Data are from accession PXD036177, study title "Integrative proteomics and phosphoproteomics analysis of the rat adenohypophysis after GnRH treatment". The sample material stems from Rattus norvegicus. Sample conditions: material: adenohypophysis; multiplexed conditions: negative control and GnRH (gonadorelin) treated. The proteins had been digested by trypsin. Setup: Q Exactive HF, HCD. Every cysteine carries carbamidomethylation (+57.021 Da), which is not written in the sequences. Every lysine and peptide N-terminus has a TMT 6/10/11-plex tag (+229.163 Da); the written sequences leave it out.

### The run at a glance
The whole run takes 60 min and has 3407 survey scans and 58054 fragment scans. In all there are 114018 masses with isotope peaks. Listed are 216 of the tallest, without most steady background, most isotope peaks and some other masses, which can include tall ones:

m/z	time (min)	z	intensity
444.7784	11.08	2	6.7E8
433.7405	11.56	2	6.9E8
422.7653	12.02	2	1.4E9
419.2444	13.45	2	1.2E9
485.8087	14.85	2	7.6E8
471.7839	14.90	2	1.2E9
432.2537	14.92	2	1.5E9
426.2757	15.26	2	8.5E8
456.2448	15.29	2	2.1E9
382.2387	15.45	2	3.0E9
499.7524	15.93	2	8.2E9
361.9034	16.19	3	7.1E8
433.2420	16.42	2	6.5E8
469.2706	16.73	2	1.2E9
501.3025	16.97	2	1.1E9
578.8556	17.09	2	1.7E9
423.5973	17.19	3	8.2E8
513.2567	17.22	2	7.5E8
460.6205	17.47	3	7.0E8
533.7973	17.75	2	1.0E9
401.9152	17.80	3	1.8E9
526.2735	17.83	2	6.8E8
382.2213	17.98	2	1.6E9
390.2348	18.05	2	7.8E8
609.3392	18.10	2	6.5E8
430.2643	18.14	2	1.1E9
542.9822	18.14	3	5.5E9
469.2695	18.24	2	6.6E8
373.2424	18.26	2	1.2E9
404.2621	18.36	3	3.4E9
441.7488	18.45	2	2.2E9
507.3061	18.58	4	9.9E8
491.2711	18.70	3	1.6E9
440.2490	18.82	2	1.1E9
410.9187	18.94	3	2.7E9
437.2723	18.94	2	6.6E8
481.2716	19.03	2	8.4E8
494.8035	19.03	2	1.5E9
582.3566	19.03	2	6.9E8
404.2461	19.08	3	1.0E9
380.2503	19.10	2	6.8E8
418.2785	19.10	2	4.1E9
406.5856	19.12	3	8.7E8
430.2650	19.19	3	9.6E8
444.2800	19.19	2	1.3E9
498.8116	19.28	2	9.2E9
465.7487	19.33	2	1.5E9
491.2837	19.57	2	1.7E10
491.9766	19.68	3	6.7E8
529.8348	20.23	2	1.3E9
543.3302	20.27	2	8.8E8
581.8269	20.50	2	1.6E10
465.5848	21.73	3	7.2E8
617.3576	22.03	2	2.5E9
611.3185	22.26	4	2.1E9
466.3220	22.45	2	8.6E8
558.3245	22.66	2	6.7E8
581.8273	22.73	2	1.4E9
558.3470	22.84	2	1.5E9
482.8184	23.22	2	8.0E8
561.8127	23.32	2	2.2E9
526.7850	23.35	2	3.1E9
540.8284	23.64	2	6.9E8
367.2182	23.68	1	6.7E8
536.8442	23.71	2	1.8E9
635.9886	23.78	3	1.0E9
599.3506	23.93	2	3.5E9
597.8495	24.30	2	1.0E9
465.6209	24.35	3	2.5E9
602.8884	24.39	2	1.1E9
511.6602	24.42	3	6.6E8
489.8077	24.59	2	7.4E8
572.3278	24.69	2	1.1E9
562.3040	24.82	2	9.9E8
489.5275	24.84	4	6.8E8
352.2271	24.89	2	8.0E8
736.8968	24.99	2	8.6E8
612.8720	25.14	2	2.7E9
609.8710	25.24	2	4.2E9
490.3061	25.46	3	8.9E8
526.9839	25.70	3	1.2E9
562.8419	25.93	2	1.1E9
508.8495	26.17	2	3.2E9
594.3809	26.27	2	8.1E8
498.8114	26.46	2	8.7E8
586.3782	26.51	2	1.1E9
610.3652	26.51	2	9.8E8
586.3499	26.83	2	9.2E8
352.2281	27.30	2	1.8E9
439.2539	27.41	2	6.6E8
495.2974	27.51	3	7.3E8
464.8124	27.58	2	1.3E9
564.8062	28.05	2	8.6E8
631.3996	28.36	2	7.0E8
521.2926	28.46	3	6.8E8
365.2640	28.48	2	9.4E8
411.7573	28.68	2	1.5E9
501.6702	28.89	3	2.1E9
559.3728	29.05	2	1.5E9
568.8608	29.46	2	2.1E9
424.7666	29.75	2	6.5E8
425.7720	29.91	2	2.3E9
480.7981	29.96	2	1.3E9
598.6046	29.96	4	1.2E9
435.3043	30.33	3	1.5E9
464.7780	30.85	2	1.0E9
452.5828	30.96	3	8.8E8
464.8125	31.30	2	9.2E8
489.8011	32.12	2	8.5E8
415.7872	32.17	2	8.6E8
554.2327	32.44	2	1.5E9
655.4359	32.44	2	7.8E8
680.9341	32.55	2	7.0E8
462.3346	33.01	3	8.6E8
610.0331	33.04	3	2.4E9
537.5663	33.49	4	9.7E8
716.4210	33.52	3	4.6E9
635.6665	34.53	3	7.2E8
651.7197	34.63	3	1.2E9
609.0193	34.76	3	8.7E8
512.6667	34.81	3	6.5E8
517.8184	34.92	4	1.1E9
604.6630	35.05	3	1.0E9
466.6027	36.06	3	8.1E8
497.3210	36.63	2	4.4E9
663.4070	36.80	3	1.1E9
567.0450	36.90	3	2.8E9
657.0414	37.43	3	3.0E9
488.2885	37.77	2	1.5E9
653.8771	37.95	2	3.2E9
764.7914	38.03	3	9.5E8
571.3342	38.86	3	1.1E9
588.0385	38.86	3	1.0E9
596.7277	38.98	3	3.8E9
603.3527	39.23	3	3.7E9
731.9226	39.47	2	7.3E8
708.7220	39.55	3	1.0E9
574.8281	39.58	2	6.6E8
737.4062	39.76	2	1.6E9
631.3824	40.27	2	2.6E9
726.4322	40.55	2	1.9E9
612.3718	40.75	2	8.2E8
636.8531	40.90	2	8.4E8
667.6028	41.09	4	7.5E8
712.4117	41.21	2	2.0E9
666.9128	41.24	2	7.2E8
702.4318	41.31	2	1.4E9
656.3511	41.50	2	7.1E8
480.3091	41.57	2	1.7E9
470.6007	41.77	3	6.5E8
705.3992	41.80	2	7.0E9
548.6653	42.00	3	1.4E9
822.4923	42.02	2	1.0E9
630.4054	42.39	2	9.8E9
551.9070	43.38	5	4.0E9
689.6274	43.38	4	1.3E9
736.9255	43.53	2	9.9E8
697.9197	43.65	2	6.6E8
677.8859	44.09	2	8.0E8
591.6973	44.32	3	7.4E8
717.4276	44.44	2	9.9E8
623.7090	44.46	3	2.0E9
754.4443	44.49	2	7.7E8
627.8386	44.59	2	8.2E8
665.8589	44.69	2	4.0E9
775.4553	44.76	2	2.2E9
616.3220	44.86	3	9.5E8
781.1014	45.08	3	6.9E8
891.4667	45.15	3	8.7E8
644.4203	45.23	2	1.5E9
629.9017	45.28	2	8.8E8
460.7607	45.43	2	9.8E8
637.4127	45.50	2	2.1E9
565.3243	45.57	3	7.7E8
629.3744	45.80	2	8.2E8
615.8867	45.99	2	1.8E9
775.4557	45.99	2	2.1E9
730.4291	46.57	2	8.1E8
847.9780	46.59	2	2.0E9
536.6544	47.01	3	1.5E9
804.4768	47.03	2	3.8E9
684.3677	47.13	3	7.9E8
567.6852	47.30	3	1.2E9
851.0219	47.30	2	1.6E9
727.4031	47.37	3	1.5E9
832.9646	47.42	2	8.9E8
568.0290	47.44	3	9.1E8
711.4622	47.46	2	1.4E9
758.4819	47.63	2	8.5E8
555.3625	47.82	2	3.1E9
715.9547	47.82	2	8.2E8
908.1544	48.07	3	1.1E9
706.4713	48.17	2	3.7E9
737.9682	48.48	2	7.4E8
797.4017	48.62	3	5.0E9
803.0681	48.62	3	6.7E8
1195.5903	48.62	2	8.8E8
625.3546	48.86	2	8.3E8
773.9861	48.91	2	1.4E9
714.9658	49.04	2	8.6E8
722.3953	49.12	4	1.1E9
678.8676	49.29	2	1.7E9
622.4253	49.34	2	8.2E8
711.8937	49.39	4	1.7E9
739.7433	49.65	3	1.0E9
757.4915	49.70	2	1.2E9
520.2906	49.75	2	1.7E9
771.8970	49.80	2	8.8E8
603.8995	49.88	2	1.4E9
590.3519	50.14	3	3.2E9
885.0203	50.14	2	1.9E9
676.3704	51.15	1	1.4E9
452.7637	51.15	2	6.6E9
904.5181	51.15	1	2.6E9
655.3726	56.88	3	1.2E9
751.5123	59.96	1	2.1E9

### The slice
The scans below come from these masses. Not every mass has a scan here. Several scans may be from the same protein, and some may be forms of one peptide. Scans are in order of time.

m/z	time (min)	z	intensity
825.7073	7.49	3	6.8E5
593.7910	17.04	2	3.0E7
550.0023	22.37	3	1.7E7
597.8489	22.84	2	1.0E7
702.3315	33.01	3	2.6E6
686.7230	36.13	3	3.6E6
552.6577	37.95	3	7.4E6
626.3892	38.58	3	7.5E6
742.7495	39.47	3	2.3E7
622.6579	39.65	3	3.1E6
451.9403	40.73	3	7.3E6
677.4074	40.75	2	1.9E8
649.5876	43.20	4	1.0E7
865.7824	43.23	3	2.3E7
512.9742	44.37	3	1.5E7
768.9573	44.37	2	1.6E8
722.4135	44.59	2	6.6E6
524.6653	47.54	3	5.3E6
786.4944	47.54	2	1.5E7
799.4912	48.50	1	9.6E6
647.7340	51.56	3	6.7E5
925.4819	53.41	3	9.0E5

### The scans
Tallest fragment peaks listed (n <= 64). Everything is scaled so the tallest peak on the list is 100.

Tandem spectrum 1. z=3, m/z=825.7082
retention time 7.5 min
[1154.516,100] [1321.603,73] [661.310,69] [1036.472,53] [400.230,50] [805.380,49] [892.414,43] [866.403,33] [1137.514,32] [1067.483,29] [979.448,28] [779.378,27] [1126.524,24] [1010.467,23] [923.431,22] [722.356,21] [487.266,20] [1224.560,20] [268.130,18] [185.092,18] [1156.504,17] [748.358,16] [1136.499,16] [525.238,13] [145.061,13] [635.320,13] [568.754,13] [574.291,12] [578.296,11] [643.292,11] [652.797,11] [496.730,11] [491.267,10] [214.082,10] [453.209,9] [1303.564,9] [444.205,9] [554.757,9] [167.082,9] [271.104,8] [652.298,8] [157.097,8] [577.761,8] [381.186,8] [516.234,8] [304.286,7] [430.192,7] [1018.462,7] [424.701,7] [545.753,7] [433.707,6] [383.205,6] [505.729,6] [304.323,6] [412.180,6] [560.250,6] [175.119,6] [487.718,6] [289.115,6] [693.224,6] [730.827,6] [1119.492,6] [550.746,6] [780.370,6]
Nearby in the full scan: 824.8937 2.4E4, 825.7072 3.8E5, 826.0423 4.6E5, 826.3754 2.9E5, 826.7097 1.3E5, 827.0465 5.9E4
Sequence: SSSSGSGSGSGSPSTGSSGSSSSPGAR
Estimated probability: 99%
Identified fragments: 1154.516: b12, 1321.603: y15, 661.310: y15²⁺, 1036.472: y12, 400.230: y4, 805.380: y9, 892.414: y10, 866.403: b8, 1137.514: y13, 1067.483: b11, 979.448: y11, 779.378: b7, 1126.524: a12, 1010.467: b10, 923.431: b9, 722.356: b6, 487.266: y5, 1224.560: y14, 185.092: internal SP, 748.358: y8, 1136.499: b12-H2O, 145.061: internal SG, 635.320: b5, 574.291: y6, 578.296: b4, 652.797: y15-NH3²⁺, 491.267: b3, 167.082: internal SP-H2O, 652.298: y15-H2O²⁺, 157.097: internal SP-CO, 430.192: internal PSTGS, 1018.462: y12-H2O, 383.205: y4-NH3, 560.250: y13-H2O²⁺, 175.119: y1, 289.115: internal SGSG, 1119.492: y13-H2O

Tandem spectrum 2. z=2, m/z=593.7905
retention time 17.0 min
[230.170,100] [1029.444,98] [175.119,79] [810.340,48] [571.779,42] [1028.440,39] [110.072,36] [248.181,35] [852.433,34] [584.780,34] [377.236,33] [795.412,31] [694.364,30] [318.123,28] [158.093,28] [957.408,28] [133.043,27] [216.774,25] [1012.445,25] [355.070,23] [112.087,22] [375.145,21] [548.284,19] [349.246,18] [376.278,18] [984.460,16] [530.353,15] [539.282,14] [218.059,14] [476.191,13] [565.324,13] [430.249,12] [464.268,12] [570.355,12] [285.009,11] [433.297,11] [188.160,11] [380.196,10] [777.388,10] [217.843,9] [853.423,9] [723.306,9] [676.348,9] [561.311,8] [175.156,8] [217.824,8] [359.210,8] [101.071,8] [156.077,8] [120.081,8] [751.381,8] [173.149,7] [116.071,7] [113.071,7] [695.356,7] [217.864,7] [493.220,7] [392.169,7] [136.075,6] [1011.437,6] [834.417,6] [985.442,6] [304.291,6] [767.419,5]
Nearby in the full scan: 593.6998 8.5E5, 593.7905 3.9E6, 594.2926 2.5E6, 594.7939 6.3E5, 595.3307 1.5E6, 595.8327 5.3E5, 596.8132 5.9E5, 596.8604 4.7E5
Sequence: FSETTGCR
Estimated probability: 99%
Identified fragments: 230.170: tag ion, 175.119: y1, 810.340: y7, 852.433: b6, 584.780: p-H2O²⁺, 377.236: b1, 795.412: b5, 694.364: b4, 318.123: y2-NH3, 158.093: y1-NH3, 133.043: immonium C(cam), 1012.445: b7, 112.087: immonium R-NH3, 375.145: y3-NH3, 349.246: a1, 984.460: a7, 476.191: y4-NH3, 565.324: a3, 464.268: b2, 777.388: b5-H2O, 723.306: y6, 676.348: b4-H2O, 120.081: immonium F, 493.220: y4, 392.169: y3, 834.417: b6-H2O

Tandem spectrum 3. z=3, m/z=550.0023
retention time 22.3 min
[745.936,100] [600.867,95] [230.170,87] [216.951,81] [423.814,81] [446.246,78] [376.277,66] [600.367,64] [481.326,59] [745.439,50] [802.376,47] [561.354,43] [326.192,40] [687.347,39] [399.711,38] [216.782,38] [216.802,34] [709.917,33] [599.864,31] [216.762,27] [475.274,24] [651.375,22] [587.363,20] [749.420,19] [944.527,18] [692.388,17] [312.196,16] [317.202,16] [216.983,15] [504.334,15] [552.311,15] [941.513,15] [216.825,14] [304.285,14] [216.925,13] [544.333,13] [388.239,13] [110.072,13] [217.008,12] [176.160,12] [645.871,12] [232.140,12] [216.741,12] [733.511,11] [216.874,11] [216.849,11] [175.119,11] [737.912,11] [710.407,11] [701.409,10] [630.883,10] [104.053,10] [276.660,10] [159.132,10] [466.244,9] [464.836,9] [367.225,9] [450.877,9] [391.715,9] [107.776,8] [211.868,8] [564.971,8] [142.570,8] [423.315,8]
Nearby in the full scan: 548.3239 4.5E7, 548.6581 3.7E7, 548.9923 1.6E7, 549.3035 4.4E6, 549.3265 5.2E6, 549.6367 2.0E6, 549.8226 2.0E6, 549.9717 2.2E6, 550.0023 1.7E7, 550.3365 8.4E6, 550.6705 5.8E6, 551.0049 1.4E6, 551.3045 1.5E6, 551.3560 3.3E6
Sequence: SASPDDIKK
Estimated probability: 99%
Identified fragments: 230.170: tag ion, 423.814: y3²⁺, 376.277: y1, 481.326: y4²⁺, 802.376: b6, 687.347: b5, 475.274: b3, 587.363: y6²⁺, 317.202: b1, 544.333: p-NH3³⁺, 388.239: b2, 630.883: y7²⁺

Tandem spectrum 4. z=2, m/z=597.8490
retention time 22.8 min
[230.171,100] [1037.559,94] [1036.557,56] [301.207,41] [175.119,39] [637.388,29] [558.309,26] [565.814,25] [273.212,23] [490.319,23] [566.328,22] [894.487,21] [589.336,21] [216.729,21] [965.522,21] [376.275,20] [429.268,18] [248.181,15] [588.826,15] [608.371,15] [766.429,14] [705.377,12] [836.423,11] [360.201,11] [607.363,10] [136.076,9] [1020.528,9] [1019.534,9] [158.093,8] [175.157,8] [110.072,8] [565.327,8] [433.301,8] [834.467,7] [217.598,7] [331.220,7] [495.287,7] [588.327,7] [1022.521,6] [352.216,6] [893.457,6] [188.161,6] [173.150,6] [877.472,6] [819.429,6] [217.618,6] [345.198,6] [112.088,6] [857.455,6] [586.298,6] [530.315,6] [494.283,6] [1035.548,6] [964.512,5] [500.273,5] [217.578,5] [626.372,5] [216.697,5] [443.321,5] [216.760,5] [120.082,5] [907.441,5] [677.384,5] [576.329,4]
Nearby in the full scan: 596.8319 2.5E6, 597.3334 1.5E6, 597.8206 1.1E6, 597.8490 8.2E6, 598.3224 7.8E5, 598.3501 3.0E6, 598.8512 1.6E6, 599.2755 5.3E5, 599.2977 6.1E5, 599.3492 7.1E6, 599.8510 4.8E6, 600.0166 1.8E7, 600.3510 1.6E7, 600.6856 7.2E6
Sequence: AQEFGGK
Estimated probability: 99%
Identified fragments: 230.171: tag ion, 301.207: b1, 637.388: y4, 558.309: b3, 273.212: a1, 490.319: y3, 894.487: y6, 589.336: p-NH3²⁺, 376.275: y1, 429.268: b2, 766.429: y5, 705.377: b4, 433.301: y2, 530.315: a3, 120.082: immonium F, 677.384: a4

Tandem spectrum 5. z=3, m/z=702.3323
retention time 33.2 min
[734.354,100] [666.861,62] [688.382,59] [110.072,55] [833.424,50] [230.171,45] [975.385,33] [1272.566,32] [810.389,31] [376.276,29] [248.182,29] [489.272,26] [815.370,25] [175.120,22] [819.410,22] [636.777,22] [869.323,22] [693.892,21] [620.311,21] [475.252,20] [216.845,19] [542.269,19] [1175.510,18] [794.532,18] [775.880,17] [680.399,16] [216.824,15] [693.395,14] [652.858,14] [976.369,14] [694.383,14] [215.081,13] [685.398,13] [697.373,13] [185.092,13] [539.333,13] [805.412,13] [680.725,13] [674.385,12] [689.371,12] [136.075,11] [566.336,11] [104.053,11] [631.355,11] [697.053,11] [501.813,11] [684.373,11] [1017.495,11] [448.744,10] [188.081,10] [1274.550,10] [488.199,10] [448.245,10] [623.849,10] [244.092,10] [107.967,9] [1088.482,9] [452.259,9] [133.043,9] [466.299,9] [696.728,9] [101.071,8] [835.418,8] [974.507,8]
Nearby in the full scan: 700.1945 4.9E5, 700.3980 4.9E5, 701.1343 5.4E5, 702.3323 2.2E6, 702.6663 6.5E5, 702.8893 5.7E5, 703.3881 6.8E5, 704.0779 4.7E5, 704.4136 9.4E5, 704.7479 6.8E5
Sequence: CVMNVPSLCGTDHTER
Estimated probability: 99%
Identified fragments: 734.354: b4, 110.072: immonium H, 833.424: b5, 230.171: tag ion, 975.385: y8, 1272.566: y11, 489.272: b2, 815.370: y7, 175.120: y1, 636.777: y11²⁺, 620.311: b3, 542.269: y4, 1175.510: y10, 104.053: immonium M, 1017.495: b7, 488.199: y8²⁺, 1088.482: y9, 133.043: immonium C(cam)

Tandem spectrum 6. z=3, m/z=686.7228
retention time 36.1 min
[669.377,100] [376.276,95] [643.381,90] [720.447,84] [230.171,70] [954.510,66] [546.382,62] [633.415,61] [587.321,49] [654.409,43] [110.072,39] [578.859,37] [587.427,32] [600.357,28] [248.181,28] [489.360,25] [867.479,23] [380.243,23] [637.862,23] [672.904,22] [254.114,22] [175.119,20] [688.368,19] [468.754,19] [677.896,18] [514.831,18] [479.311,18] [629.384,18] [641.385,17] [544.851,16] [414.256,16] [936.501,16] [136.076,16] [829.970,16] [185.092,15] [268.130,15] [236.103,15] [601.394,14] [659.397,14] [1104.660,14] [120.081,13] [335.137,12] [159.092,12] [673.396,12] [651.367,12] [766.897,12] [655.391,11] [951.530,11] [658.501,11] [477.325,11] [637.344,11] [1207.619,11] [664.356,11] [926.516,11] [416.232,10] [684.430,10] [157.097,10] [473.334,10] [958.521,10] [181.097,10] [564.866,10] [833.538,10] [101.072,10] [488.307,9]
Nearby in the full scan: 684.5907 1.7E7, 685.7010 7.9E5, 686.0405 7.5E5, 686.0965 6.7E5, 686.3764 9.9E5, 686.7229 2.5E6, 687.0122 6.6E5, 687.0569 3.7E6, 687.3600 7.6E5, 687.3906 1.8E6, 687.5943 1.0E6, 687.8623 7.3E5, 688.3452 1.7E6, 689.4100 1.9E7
Sequence: PSPGTPTSPSSLSSGLK
Estimated probability: 99%
Identified fragments: 669.377: b5, 376.276: y1, 720.447: y5, 230.171: tag ion, 954.510: b8, 546.382: y3, 633.415: y4, 489.360: y2, 867.479: b7, 637.862: y11-H2O²⁺, 641.385: a5, 414.256: b2, 936.501: b8-H2O, 651.367: b5-H2O, 1207.619: b11-H2O, 926.516: a8, 833.538: y6

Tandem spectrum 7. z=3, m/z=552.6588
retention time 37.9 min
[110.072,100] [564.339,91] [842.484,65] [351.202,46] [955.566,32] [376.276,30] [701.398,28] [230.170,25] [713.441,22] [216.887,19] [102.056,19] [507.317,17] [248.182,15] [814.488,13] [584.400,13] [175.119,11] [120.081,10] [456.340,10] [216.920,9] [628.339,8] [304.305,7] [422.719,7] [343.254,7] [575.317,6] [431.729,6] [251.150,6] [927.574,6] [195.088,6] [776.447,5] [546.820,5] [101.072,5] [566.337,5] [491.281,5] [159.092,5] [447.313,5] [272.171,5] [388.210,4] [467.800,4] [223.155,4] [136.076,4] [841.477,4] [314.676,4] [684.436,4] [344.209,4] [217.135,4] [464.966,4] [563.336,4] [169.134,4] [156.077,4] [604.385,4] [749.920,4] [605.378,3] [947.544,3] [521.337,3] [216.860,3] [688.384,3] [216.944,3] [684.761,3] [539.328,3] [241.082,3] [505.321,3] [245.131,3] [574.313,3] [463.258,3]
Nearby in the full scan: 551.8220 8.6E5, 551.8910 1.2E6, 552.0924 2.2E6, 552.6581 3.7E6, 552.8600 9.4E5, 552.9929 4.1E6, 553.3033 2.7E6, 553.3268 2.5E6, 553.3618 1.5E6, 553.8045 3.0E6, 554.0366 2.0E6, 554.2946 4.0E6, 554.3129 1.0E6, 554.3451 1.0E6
Sequence: LLQEEIHGMK
Estimated probability: 99%
Identified fragments: 110.072: immonium H, 564.339: y3, 842.484: b5, 351.202: y4²⁺, 955.566: b6, 376.276: y1, 701.398: y4, 230.170: tag ion, 713.441: b4, 102.056: immonium E, 507.317: y2, 814.488: y5, 584.400: b3, 456.340: b2, 343.254: b1, 251.150: internal IH, 927.574: a6, 195.088: internal HG, 546.820: b7²⁺, 101.072: immonium Q, 223.155: internal IH-CO, 463.258: y6-H2O²⁺

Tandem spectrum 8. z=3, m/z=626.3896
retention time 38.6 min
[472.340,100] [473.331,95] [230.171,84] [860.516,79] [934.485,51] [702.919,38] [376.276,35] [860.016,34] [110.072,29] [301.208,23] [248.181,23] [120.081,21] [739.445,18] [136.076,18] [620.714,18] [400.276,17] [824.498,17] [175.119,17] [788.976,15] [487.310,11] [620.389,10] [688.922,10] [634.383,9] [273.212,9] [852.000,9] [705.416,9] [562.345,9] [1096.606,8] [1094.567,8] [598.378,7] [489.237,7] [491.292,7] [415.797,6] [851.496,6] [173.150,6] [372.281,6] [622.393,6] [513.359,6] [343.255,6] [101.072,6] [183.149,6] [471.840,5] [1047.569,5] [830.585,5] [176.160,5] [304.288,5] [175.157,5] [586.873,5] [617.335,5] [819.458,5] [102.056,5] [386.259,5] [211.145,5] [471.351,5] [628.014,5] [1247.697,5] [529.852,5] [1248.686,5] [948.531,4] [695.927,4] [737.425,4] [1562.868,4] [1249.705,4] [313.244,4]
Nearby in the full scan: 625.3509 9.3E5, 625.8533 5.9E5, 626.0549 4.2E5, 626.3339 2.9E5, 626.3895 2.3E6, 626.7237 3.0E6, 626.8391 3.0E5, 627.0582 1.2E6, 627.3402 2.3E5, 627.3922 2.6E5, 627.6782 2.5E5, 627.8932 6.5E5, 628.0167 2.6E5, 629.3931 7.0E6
Sequence: AVSFANDLKPK
Estimated probability: 99%
Identified fragments: 472.340: y4²⁺, 473.331: y2, 230.171: tag ion, 934.485: b7, 702.919: b9²⁺, 376.276: y1, 301.208: b1, 120.081: immonium F, 739.445: y9²⁺, 620.714: p-NH3³⁺, 400.276: b2, 788.976: y10²⁺, 487.310: b3, 620.389: p-H2O³⁺, 634.383: b4, 273.212: a1, 705.416: b5, 415.797: y3²⁺, 372.281: a2, 622.393: y7²⁺, 1047.569: b8, 830.585: y3, 586.873: y6²⁺, 819.458: b6, 471.351: internal LK, 529.852: y5²⁺, 695.927: y8²⁺

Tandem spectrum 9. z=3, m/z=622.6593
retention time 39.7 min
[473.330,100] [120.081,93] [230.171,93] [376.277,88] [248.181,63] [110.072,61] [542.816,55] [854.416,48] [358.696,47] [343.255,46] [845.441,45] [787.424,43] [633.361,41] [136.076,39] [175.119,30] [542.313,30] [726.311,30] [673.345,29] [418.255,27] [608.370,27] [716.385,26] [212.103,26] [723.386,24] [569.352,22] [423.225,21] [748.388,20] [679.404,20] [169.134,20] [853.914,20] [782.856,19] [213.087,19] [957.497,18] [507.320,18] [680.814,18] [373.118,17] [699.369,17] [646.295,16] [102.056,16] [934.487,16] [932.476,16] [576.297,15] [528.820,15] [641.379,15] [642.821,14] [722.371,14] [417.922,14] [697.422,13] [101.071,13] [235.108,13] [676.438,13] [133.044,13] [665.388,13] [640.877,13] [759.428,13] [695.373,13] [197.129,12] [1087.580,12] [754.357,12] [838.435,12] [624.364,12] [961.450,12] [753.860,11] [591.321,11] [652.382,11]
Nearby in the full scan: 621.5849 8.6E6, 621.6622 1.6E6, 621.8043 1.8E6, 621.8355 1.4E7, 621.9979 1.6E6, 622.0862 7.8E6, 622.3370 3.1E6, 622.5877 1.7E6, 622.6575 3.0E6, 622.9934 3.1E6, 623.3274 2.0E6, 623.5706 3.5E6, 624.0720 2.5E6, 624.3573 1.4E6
Sequence: LPEM(+15.99)AFSPDCPK
Estimated probability: 99%
Identified fragments: 473.330: y2, 120.081: immonium F, 230.171: tag ion, 376.277: y1, 343.255: b1, 845.441: y5, 787.424: b5, 633.361: y3, 716.385: b4, 569.352: b3, 423.225: y5²⁺, 748.388: y4, 373.118: internal PDC, 102.056: immonium E, 934.487: b6, 932.476: y6, 133.044: immonium C(cam), 759.428: a5

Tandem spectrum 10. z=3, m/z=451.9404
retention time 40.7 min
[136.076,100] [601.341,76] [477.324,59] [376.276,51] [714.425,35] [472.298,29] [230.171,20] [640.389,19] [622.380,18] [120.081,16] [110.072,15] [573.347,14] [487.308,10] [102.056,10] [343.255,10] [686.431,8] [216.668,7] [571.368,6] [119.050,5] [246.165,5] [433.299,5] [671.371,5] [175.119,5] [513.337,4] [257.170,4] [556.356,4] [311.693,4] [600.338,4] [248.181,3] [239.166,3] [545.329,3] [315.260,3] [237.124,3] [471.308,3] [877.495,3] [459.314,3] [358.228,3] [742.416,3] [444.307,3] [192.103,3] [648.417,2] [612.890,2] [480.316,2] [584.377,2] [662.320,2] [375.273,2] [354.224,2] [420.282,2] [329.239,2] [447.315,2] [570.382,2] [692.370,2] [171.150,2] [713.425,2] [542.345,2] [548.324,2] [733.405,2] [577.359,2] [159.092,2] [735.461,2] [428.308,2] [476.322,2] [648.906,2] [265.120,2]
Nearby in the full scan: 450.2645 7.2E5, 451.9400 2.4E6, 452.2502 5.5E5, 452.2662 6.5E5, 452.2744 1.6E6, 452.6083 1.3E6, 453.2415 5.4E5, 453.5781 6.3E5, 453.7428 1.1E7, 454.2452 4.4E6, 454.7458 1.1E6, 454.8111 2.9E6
Sequence: LEELYTK
Estimated probability: 99%
Identified fragments: 136.076: immonium Y, 601.341: b3, 477.324: y2, 376.276: y1, 714.425: b4, 472.298: b2, 230.171: tag ion, 640.389: y3, 622.380: y3-H2O, 573.347: a3, 102.056: immonium E, 343.255: b1, 686.431: a4, 311.693: y3-H2O²⁺, 239.166: y2²⁺, 315.260: a1, 237.124: internal YT-CO, 877.495: b5, 459.314: y2-H2O, 444.307: a2, 735.461: y4-H2O, 265.120: internal YT

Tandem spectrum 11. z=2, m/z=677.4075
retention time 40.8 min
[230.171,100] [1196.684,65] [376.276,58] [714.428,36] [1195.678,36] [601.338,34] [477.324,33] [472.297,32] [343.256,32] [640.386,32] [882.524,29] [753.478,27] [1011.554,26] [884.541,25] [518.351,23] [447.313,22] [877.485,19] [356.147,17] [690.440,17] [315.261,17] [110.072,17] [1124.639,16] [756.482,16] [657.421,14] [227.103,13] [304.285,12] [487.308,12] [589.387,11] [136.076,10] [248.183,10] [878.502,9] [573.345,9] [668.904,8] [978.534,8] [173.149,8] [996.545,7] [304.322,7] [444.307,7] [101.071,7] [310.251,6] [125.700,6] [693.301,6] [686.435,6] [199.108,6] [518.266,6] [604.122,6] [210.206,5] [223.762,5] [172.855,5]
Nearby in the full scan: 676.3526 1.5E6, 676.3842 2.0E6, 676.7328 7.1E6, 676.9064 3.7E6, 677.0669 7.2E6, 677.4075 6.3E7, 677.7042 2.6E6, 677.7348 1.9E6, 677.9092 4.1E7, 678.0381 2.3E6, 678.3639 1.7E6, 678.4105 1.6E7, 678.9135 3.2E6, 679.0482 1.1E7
Same neutral mass as scan 10, in a different charge state and at about the same time. Shared peaks include that scan's b1, b2, b3, b4, b5, y1, y2 and y3.
Sequence: LEELYTK
Estimated probability: 99%
Identified fragments: 230.171: tag ion, 376.276: y1, 714.428: b4, 601.338: b3, 477.324: y2, 472.297: b2, 343.256: b1, 640.386: y3, 882.524: y5, 753.478: y4, 1011.554: y6, 877.485: b5, 315.261: a1, 136.076: immonium Y, 573.345: a3, 978.534: b6, 444.307: a2

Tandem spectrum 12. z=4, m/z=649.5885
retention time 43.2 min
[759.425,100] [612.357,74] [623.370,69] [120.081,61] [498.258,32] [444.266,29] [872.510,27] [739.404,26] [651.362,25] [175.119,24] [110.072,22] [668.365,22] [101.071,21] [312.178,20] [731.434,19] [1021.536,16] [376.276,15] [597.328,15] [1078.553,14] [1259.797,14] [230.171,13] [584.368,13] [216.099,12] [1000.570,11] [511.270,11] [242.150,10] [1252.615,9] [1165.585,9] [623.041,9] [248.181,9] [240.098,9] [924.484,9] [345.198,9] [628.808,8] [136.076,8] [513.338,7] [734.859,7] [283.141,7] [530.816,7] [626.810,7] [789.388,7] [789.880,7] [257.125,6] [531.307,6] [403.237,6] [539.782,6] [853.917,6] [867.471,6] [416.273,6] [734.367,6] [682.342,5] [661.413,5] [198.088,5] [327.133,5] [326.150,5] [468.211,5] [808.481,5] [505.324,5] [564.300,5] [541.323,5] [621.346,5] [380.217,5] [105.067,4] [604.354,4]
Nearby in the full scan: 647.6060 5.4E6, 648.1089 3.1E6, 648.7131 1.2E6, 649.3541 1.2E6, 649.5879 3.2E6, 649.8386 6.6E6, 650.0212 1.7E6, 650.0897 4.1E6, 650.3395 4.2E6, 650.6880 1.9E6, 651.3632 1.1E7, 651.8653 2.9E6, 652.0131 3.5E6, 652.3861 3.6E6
Sequence: DVPAFLQQSQSSGPGQAAVWHR
Estimated probability: 99%
Identified fragments: 759.425: b5, 612.357: b4, 120.081: immonium F, 498.258: y3, 444.266: b2, 872.510: b6, 739.404: y6, 175.119: y1, 110.072: immonium H, 668.365: y5, 101.071: immonium Q, 312.178: y2, 731.434: a5, 1021.536: y9, 597.328: y4, 1078.553: y10, 230.171: tag ion, 216.099: internal QS, 1000.570: b7, 511.270: y9²⁺, 242.150: internal LQ, 1252.615: y12, 1165.585: y11, 924.484: y8, 345.198: b1, 283.141: internal PGQ, 626.810: y12²⁺, 789.388: y15-H2O²⁺, 789.880: y15-NH3²⁺, 257.125: internal QQ, 539.782: y10²⁺, 867.471: y7, 416.273: a2, 734.367: y14²⁺, 198.088: internal QS-H2O, 541.323: b3

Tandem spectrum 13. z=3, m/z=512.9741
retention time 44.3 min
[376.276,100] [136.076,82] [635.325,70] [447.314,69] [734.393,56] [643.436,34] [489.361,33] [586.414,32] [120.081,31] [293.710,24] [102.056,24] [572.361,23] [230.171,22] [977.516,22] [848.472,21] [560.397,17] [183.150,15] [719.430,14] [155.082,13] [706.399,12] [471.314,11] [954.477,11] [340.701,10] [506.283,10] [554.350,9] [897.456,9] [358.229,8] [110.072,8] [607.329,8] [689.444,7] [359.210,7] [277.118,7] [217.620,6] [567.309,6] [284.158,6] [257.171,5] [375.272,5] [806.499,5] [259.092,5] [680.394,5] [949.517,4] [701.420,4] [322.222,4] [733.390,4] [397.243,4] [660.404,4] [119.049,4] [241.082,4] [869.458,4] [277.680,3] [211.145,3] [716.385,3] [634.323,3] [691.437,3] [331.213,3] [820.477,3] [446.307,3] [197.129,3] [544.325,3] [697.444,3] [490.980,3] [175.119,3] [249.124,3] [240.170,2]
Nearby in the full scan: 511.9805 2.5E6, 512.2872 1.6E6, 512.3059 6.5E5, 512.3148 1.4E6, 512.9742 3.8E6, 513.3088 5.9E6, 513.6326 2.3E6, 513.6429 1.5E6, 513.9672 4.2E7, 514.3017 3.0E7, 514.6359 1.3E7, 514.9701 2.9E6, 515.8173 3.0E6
Sequence: QLTFEEIAK
Estimated probability: 99%
Identified fragments: 376.276: y1, 447.314: y2, 120.081: immonium F, 102.056: immonium E, 572.361: b3, 230.171: tag ion, 977.516: b6, 848.472: b5, 560.397: y3, 719.430: b4, 471.314: b2, 554.350: b3-H2O, 358.229: b1, 689.444: y4, 949.517: a6, 701.420: b4-H2O, 691.437: a4, 820.477: a5
Probable co-eluting peptide: EFEVYGPIK/3 at m/z 513.97, with 489.361: y2, 506.283: b2, 586.414: y3, 635.325: b3, 643.436: y4, 734.393: b4, 806.499: y5, 897.456: b5, 954.477: b6

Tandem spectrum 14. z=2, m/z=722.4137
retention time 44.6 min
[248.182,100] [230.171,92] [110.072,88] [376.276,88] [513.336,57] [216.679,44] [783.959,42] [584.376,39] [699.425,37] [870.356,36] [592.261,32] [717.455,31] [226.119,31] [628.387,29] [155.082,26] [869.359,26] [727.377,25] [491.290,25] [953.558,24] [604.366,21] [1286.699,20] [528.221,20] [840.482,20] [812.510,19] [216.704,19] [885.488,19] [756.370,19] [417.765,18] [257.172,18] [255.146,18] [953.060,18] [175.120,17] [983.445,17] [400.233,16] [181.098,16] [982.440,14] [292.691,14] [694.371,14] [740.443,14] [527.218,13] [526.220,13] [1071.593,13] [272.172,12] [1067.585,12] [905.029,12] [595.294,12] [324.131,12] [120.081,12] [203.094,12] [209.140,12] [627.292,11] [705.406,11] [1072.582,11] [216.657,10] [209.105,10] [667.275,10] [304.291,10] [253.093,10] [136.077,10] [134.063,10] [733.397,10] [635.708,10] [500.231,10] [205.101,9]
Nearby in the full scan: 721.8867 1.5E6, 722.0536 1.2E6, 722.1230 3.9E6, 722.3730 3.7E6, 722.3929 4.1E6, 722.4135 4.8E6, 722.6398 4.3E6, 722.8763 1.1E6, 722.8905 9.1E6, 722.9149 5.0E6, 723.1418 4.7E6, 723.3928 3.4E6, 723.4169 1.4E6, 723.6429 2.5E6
Sequence: FNLLPTEQPR
Estimated probability: 90%
Identified fragments: 230.171: tag ion, 717.455: b4, 727.377: y6, 491.290: b2, 953.558: y8, 604.366: b3, 255.146: y2-NH3, 175.120: y1, 400.233: y3, 272.172: y2, 1067.585: y9, 120.081: immonium F

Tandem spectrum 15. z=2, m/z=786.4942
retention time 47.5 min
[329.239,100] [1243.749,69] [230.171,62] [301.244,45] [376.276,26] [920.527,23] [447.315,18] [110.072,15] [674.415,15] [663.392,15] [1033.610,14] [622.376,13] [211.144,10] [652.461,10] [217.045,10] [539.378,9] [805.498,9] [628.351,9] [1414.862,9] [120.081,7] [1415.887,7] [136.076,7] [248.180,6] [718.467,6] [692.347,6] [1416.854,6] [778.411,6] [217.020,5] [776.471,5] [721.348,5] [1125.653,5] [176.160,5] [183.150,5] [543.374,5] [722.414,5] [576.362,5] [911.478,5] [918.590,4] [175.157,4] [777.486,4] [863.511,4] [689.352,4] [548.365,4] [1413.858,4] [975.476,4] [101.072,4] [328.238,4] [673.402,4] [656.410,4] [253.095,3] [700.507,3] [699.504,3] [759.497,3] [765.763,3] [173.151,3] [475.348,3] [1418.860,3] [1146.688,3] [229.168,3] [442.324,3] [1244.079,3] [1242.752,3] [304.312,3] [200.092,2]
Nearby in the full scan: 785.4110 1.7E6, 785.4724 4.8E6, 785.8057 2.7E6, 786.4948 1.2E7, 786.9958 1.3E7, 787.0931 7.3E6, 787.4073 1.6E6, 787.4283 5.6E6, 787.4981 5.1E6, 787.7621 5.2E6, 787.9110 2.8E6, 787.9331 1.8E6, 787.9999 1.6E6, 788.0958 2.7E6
Sequence: VPLIGSLSEAK
Estimated probability: 99%
Identified fragments: 329.239: b1, 1243.749: y10, 230.171: tag ion, 301.244: a1, 376.276: y1, 920.527: y7, 447.315: y2, 663.392: y4, 1033.610: y8, 622.376: y10²⁺, 211.144: internal PL, 652.461: b4, 539.378: b3, 776.471: y5, 183.150: internal PL-CO, 576.362: y3, 777.486: p-H2O²⁺, 863.511: y6, 1146.688: y9
Probable co-eluting peptide: M(+15.99)SLDPADLTHDISGLTAK/3 at m/z 787.09, with 548.365: y3, 692.347: b4, 718.467: y5, 805.498: y6, 918.590: y7

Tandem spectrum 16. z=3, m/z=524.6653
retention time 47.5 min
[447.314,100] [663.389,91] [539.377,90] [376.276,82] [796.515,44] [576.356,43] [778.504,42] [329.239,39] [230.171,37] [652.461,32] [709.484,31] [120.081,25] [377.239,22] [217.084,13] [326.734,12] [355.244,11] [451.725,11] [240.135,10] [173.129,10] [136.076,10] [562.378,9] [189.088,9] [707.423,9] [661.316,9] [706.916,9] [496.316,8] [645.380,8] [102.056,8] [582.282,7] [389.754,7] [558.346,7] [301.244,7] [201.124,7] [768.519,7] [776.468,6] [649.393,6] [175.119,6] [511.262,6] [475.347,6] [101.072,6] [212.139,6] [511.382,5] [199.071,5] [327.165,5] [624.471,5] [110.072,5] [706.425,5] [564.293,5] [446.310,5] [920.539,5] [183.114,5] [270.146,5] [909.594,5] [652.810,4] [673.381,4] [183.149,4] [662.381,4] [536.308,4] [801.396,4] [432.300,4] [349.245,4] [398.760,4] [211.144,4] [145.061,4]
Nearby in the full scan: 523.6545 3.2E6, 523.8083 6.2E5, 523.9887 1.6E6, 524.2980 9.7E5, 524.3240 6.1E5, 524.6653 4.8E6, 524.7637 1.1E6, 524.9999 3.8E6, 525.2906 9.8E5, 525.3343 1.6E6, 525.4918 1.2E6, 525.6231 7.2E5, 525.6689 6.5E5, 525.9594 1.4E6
The same neutral mass as scan 15, in a different charge state and at about the same time. Shared peaks include scan 15's b1, b3, b4, y1, y2, y3, y4 and y5.
Sequence: VPLIGSLSEAK
Estimated probability: 99%
Identified fragments: 447.314: y2, 663.389: y4, 539.377: b3, 376.276: y1, 796.515: b6, 576.356: y3, 778.504: b6-H2O, 329.239: b1, 230.171: tag ion, 652.461: b4, 709.484: b5, 217.084: internal SE, 173.129: internal SL-CO, 189.088: internal SE-CO, 645.380: y4-H2O, 102.056: immonium E, 558.346: y3-H2O, 301.244: a1, 201.124: internal SL, 768.519: a6, 776.468: y5, 511.382: a3, 199.071: internal SE-H2O, 624.471: a4, 183.114: internal SL-H2O, 909.594: b7, 183.149: internal PL-CO, 211.144: internal PL, 145.061: internal GS

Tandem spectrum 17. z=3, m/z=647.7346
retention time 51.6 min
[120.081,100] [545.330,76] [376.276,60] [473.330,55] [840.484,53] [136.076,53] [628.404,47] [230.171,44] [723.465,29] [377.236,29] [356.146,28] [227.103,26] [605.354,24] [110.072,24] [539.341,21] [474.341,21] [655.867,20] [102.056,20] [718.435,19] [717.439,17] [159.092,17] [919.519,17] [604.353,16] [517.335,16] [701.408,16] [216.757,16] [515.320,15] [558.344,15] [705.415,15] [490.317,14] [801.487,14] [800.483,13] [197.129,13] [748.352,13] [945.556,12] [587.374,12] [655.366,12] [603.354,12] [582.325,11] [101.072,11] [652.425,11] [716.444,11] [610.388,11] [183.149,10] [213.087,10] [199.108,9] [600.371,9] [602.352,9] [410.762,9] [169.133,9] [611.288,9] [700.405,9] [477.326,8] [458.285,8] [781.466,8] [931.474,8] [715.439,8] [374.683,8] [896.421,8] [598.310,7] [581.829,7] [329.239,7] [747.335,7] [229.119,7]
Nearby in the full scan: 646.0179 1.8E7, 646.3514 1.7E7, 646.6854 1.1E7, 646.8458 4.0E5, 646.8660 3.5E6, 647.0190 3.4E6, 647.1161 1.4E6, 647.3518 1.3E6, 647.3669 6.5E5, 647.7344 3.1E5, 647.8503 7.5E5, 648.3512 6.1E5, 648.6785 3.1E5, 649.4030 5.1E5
Sequence: SPPVIPVLQEIYK
Estimated probability: 99%
Identified fragments: 376.276: y1, 136.076: immonium Y, 230.171: tag ion, 723.465: b5, 539.341: y2, 102.056: immonium E, 101.072: immonium Q, 652.425: y3, 610.388: b4, 781.466: y4

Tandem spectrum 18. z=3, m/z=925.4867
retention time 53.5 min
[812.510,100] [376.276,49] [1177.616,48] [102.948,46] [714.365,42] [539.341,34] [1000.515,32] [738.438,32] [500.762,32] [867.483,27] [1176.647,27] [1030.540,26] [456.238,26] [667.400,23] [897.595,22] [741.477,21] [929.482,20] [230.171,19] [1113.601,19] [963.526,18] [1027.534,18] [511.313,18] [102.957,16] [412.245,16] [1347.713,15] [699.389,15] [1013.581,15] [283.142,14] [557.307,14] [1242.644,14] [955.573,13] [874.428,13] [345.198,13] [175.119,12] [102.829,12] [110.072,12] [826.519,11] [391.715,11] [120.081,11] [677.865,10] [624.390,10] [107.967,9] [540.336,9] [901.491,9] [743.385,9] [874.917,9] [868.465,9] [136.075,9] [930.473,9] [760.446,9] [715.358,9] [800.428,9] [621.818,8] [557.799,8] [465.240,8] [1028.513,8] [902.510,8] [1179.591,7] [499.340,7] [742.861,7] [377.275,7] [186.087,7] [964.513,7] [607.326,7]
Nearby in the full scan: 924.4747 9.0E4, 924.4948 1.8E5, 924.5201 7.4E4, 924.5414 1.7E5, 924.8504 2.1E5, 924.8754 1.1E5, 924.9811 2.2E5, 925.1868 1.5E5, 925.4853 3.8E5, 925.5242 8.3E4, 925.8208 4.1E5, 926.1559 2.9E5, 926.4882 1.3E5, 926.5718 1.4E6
Sequence: N(+0.98)GPSLTEALENAGIFYEAQYK
Estimated probability: 99%
Identified fragments: 376.276: y1, 1177.616: y7, 539.341: y2, 1000.515: b8, 738.438: y4, 867.483: y5, 1030.540: y6, 667.400: y3, 929.482: b7, 230.171: tag ion, 1113.601: b9, 1347.713: y9, 699.389: b5, 1242.644: b10, 345.198: b1, 120.081: immonium F, 136.075: immonium Y, 800.428: b6

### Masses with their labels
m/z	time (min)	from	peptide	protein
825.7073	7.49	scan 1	SSSSGSGSGSGSPSTGSSGSSSSPGAR	Asph
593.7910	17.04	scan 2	FSETTGCR	Asph
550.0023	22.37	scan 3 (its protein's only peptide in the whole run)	SASPDDIKK	Dnajb2 (rests on one peptide)
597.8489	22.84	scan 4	AQEFGGK	Rprd2
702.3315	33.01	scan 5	CVMNVPSLCGTDHTER	Prkcb
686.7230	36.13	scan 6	PSPGTPTSPSSLSSGLK	Rprd2
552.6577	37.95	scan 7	LLQEEIHGMK	Ikbip (or a close relative)
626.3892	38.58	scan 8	AVSFANDLKPK	Ikbip (or a close relative)
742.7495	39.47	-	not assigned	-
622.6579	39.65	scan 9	LPEM(+15.99)AFSPDCPK	Atg7
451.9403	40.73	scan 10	LEELYTK	Psmd13
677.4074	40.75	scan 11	LEELYTK	Psmd13
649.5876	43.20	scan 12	DVPAFLQQSQSSGPGQAAVWHR	Psmd13
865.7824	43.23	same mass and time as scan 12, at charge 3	DVPAFLQQSQSSGPGQAAVWHR	Psmd13
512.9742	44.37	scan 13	QLTFEEIAK	Psmd13
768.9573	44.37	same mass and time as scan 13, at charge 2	QLTFEEIAK	Psmd13
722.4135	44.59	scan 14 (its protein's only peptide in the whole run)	FNLLPTEQPR	Acd (rests on one peptide)
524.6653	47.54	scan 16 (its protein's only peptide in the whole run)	VPLIGSLSEAK	Qpctl (rests on one peptide)
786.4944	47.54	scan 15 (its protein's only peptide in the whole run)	VPLIGSLSEAK	Qpctl (rests on one peptide)
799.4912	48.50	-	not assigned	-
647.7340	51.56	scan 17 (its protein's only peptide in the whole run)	SPPVIPVLQEIYK	Tut7 (rests on one peptide)
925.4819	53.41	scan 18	N(+0.98)GPSLTEALENAGIFYEAQYK	Rprd2

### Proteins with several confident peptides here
- Scans 1 and 2: 2 peptides of Aspartate-beta-hydroxylase (Asph, A0ABK0M848). These scans cover residues 14-40 and 648-655 of its 752 residues.
- Scans 4, 6 and 18: 3 peptides of Regulation of nuclear pre-mRNA domain containing 2 (Rprd2, A0A0G2JTD1). These scans cover residues 263-283, 479-495 and 881-887 of its 1481 residues.
- Scans 7 and 8: 2 peptides of Isoform 2 of Inhibitor of nuclear factor kappa-B kinase-interacting protein (Ikbip, Q5EAJ6-2). These scans cover residues 118-127 and 270-280 of its 345 residues. Each could also come from a close relative.
- Scans 10, 11, 12 and 13: 3 peptides of 26S proteasome non-ATPase regulatory subunit 13 (Psmd13, B0BN93). These scans cover residues 3-31 and 290-298 of its 376 residues.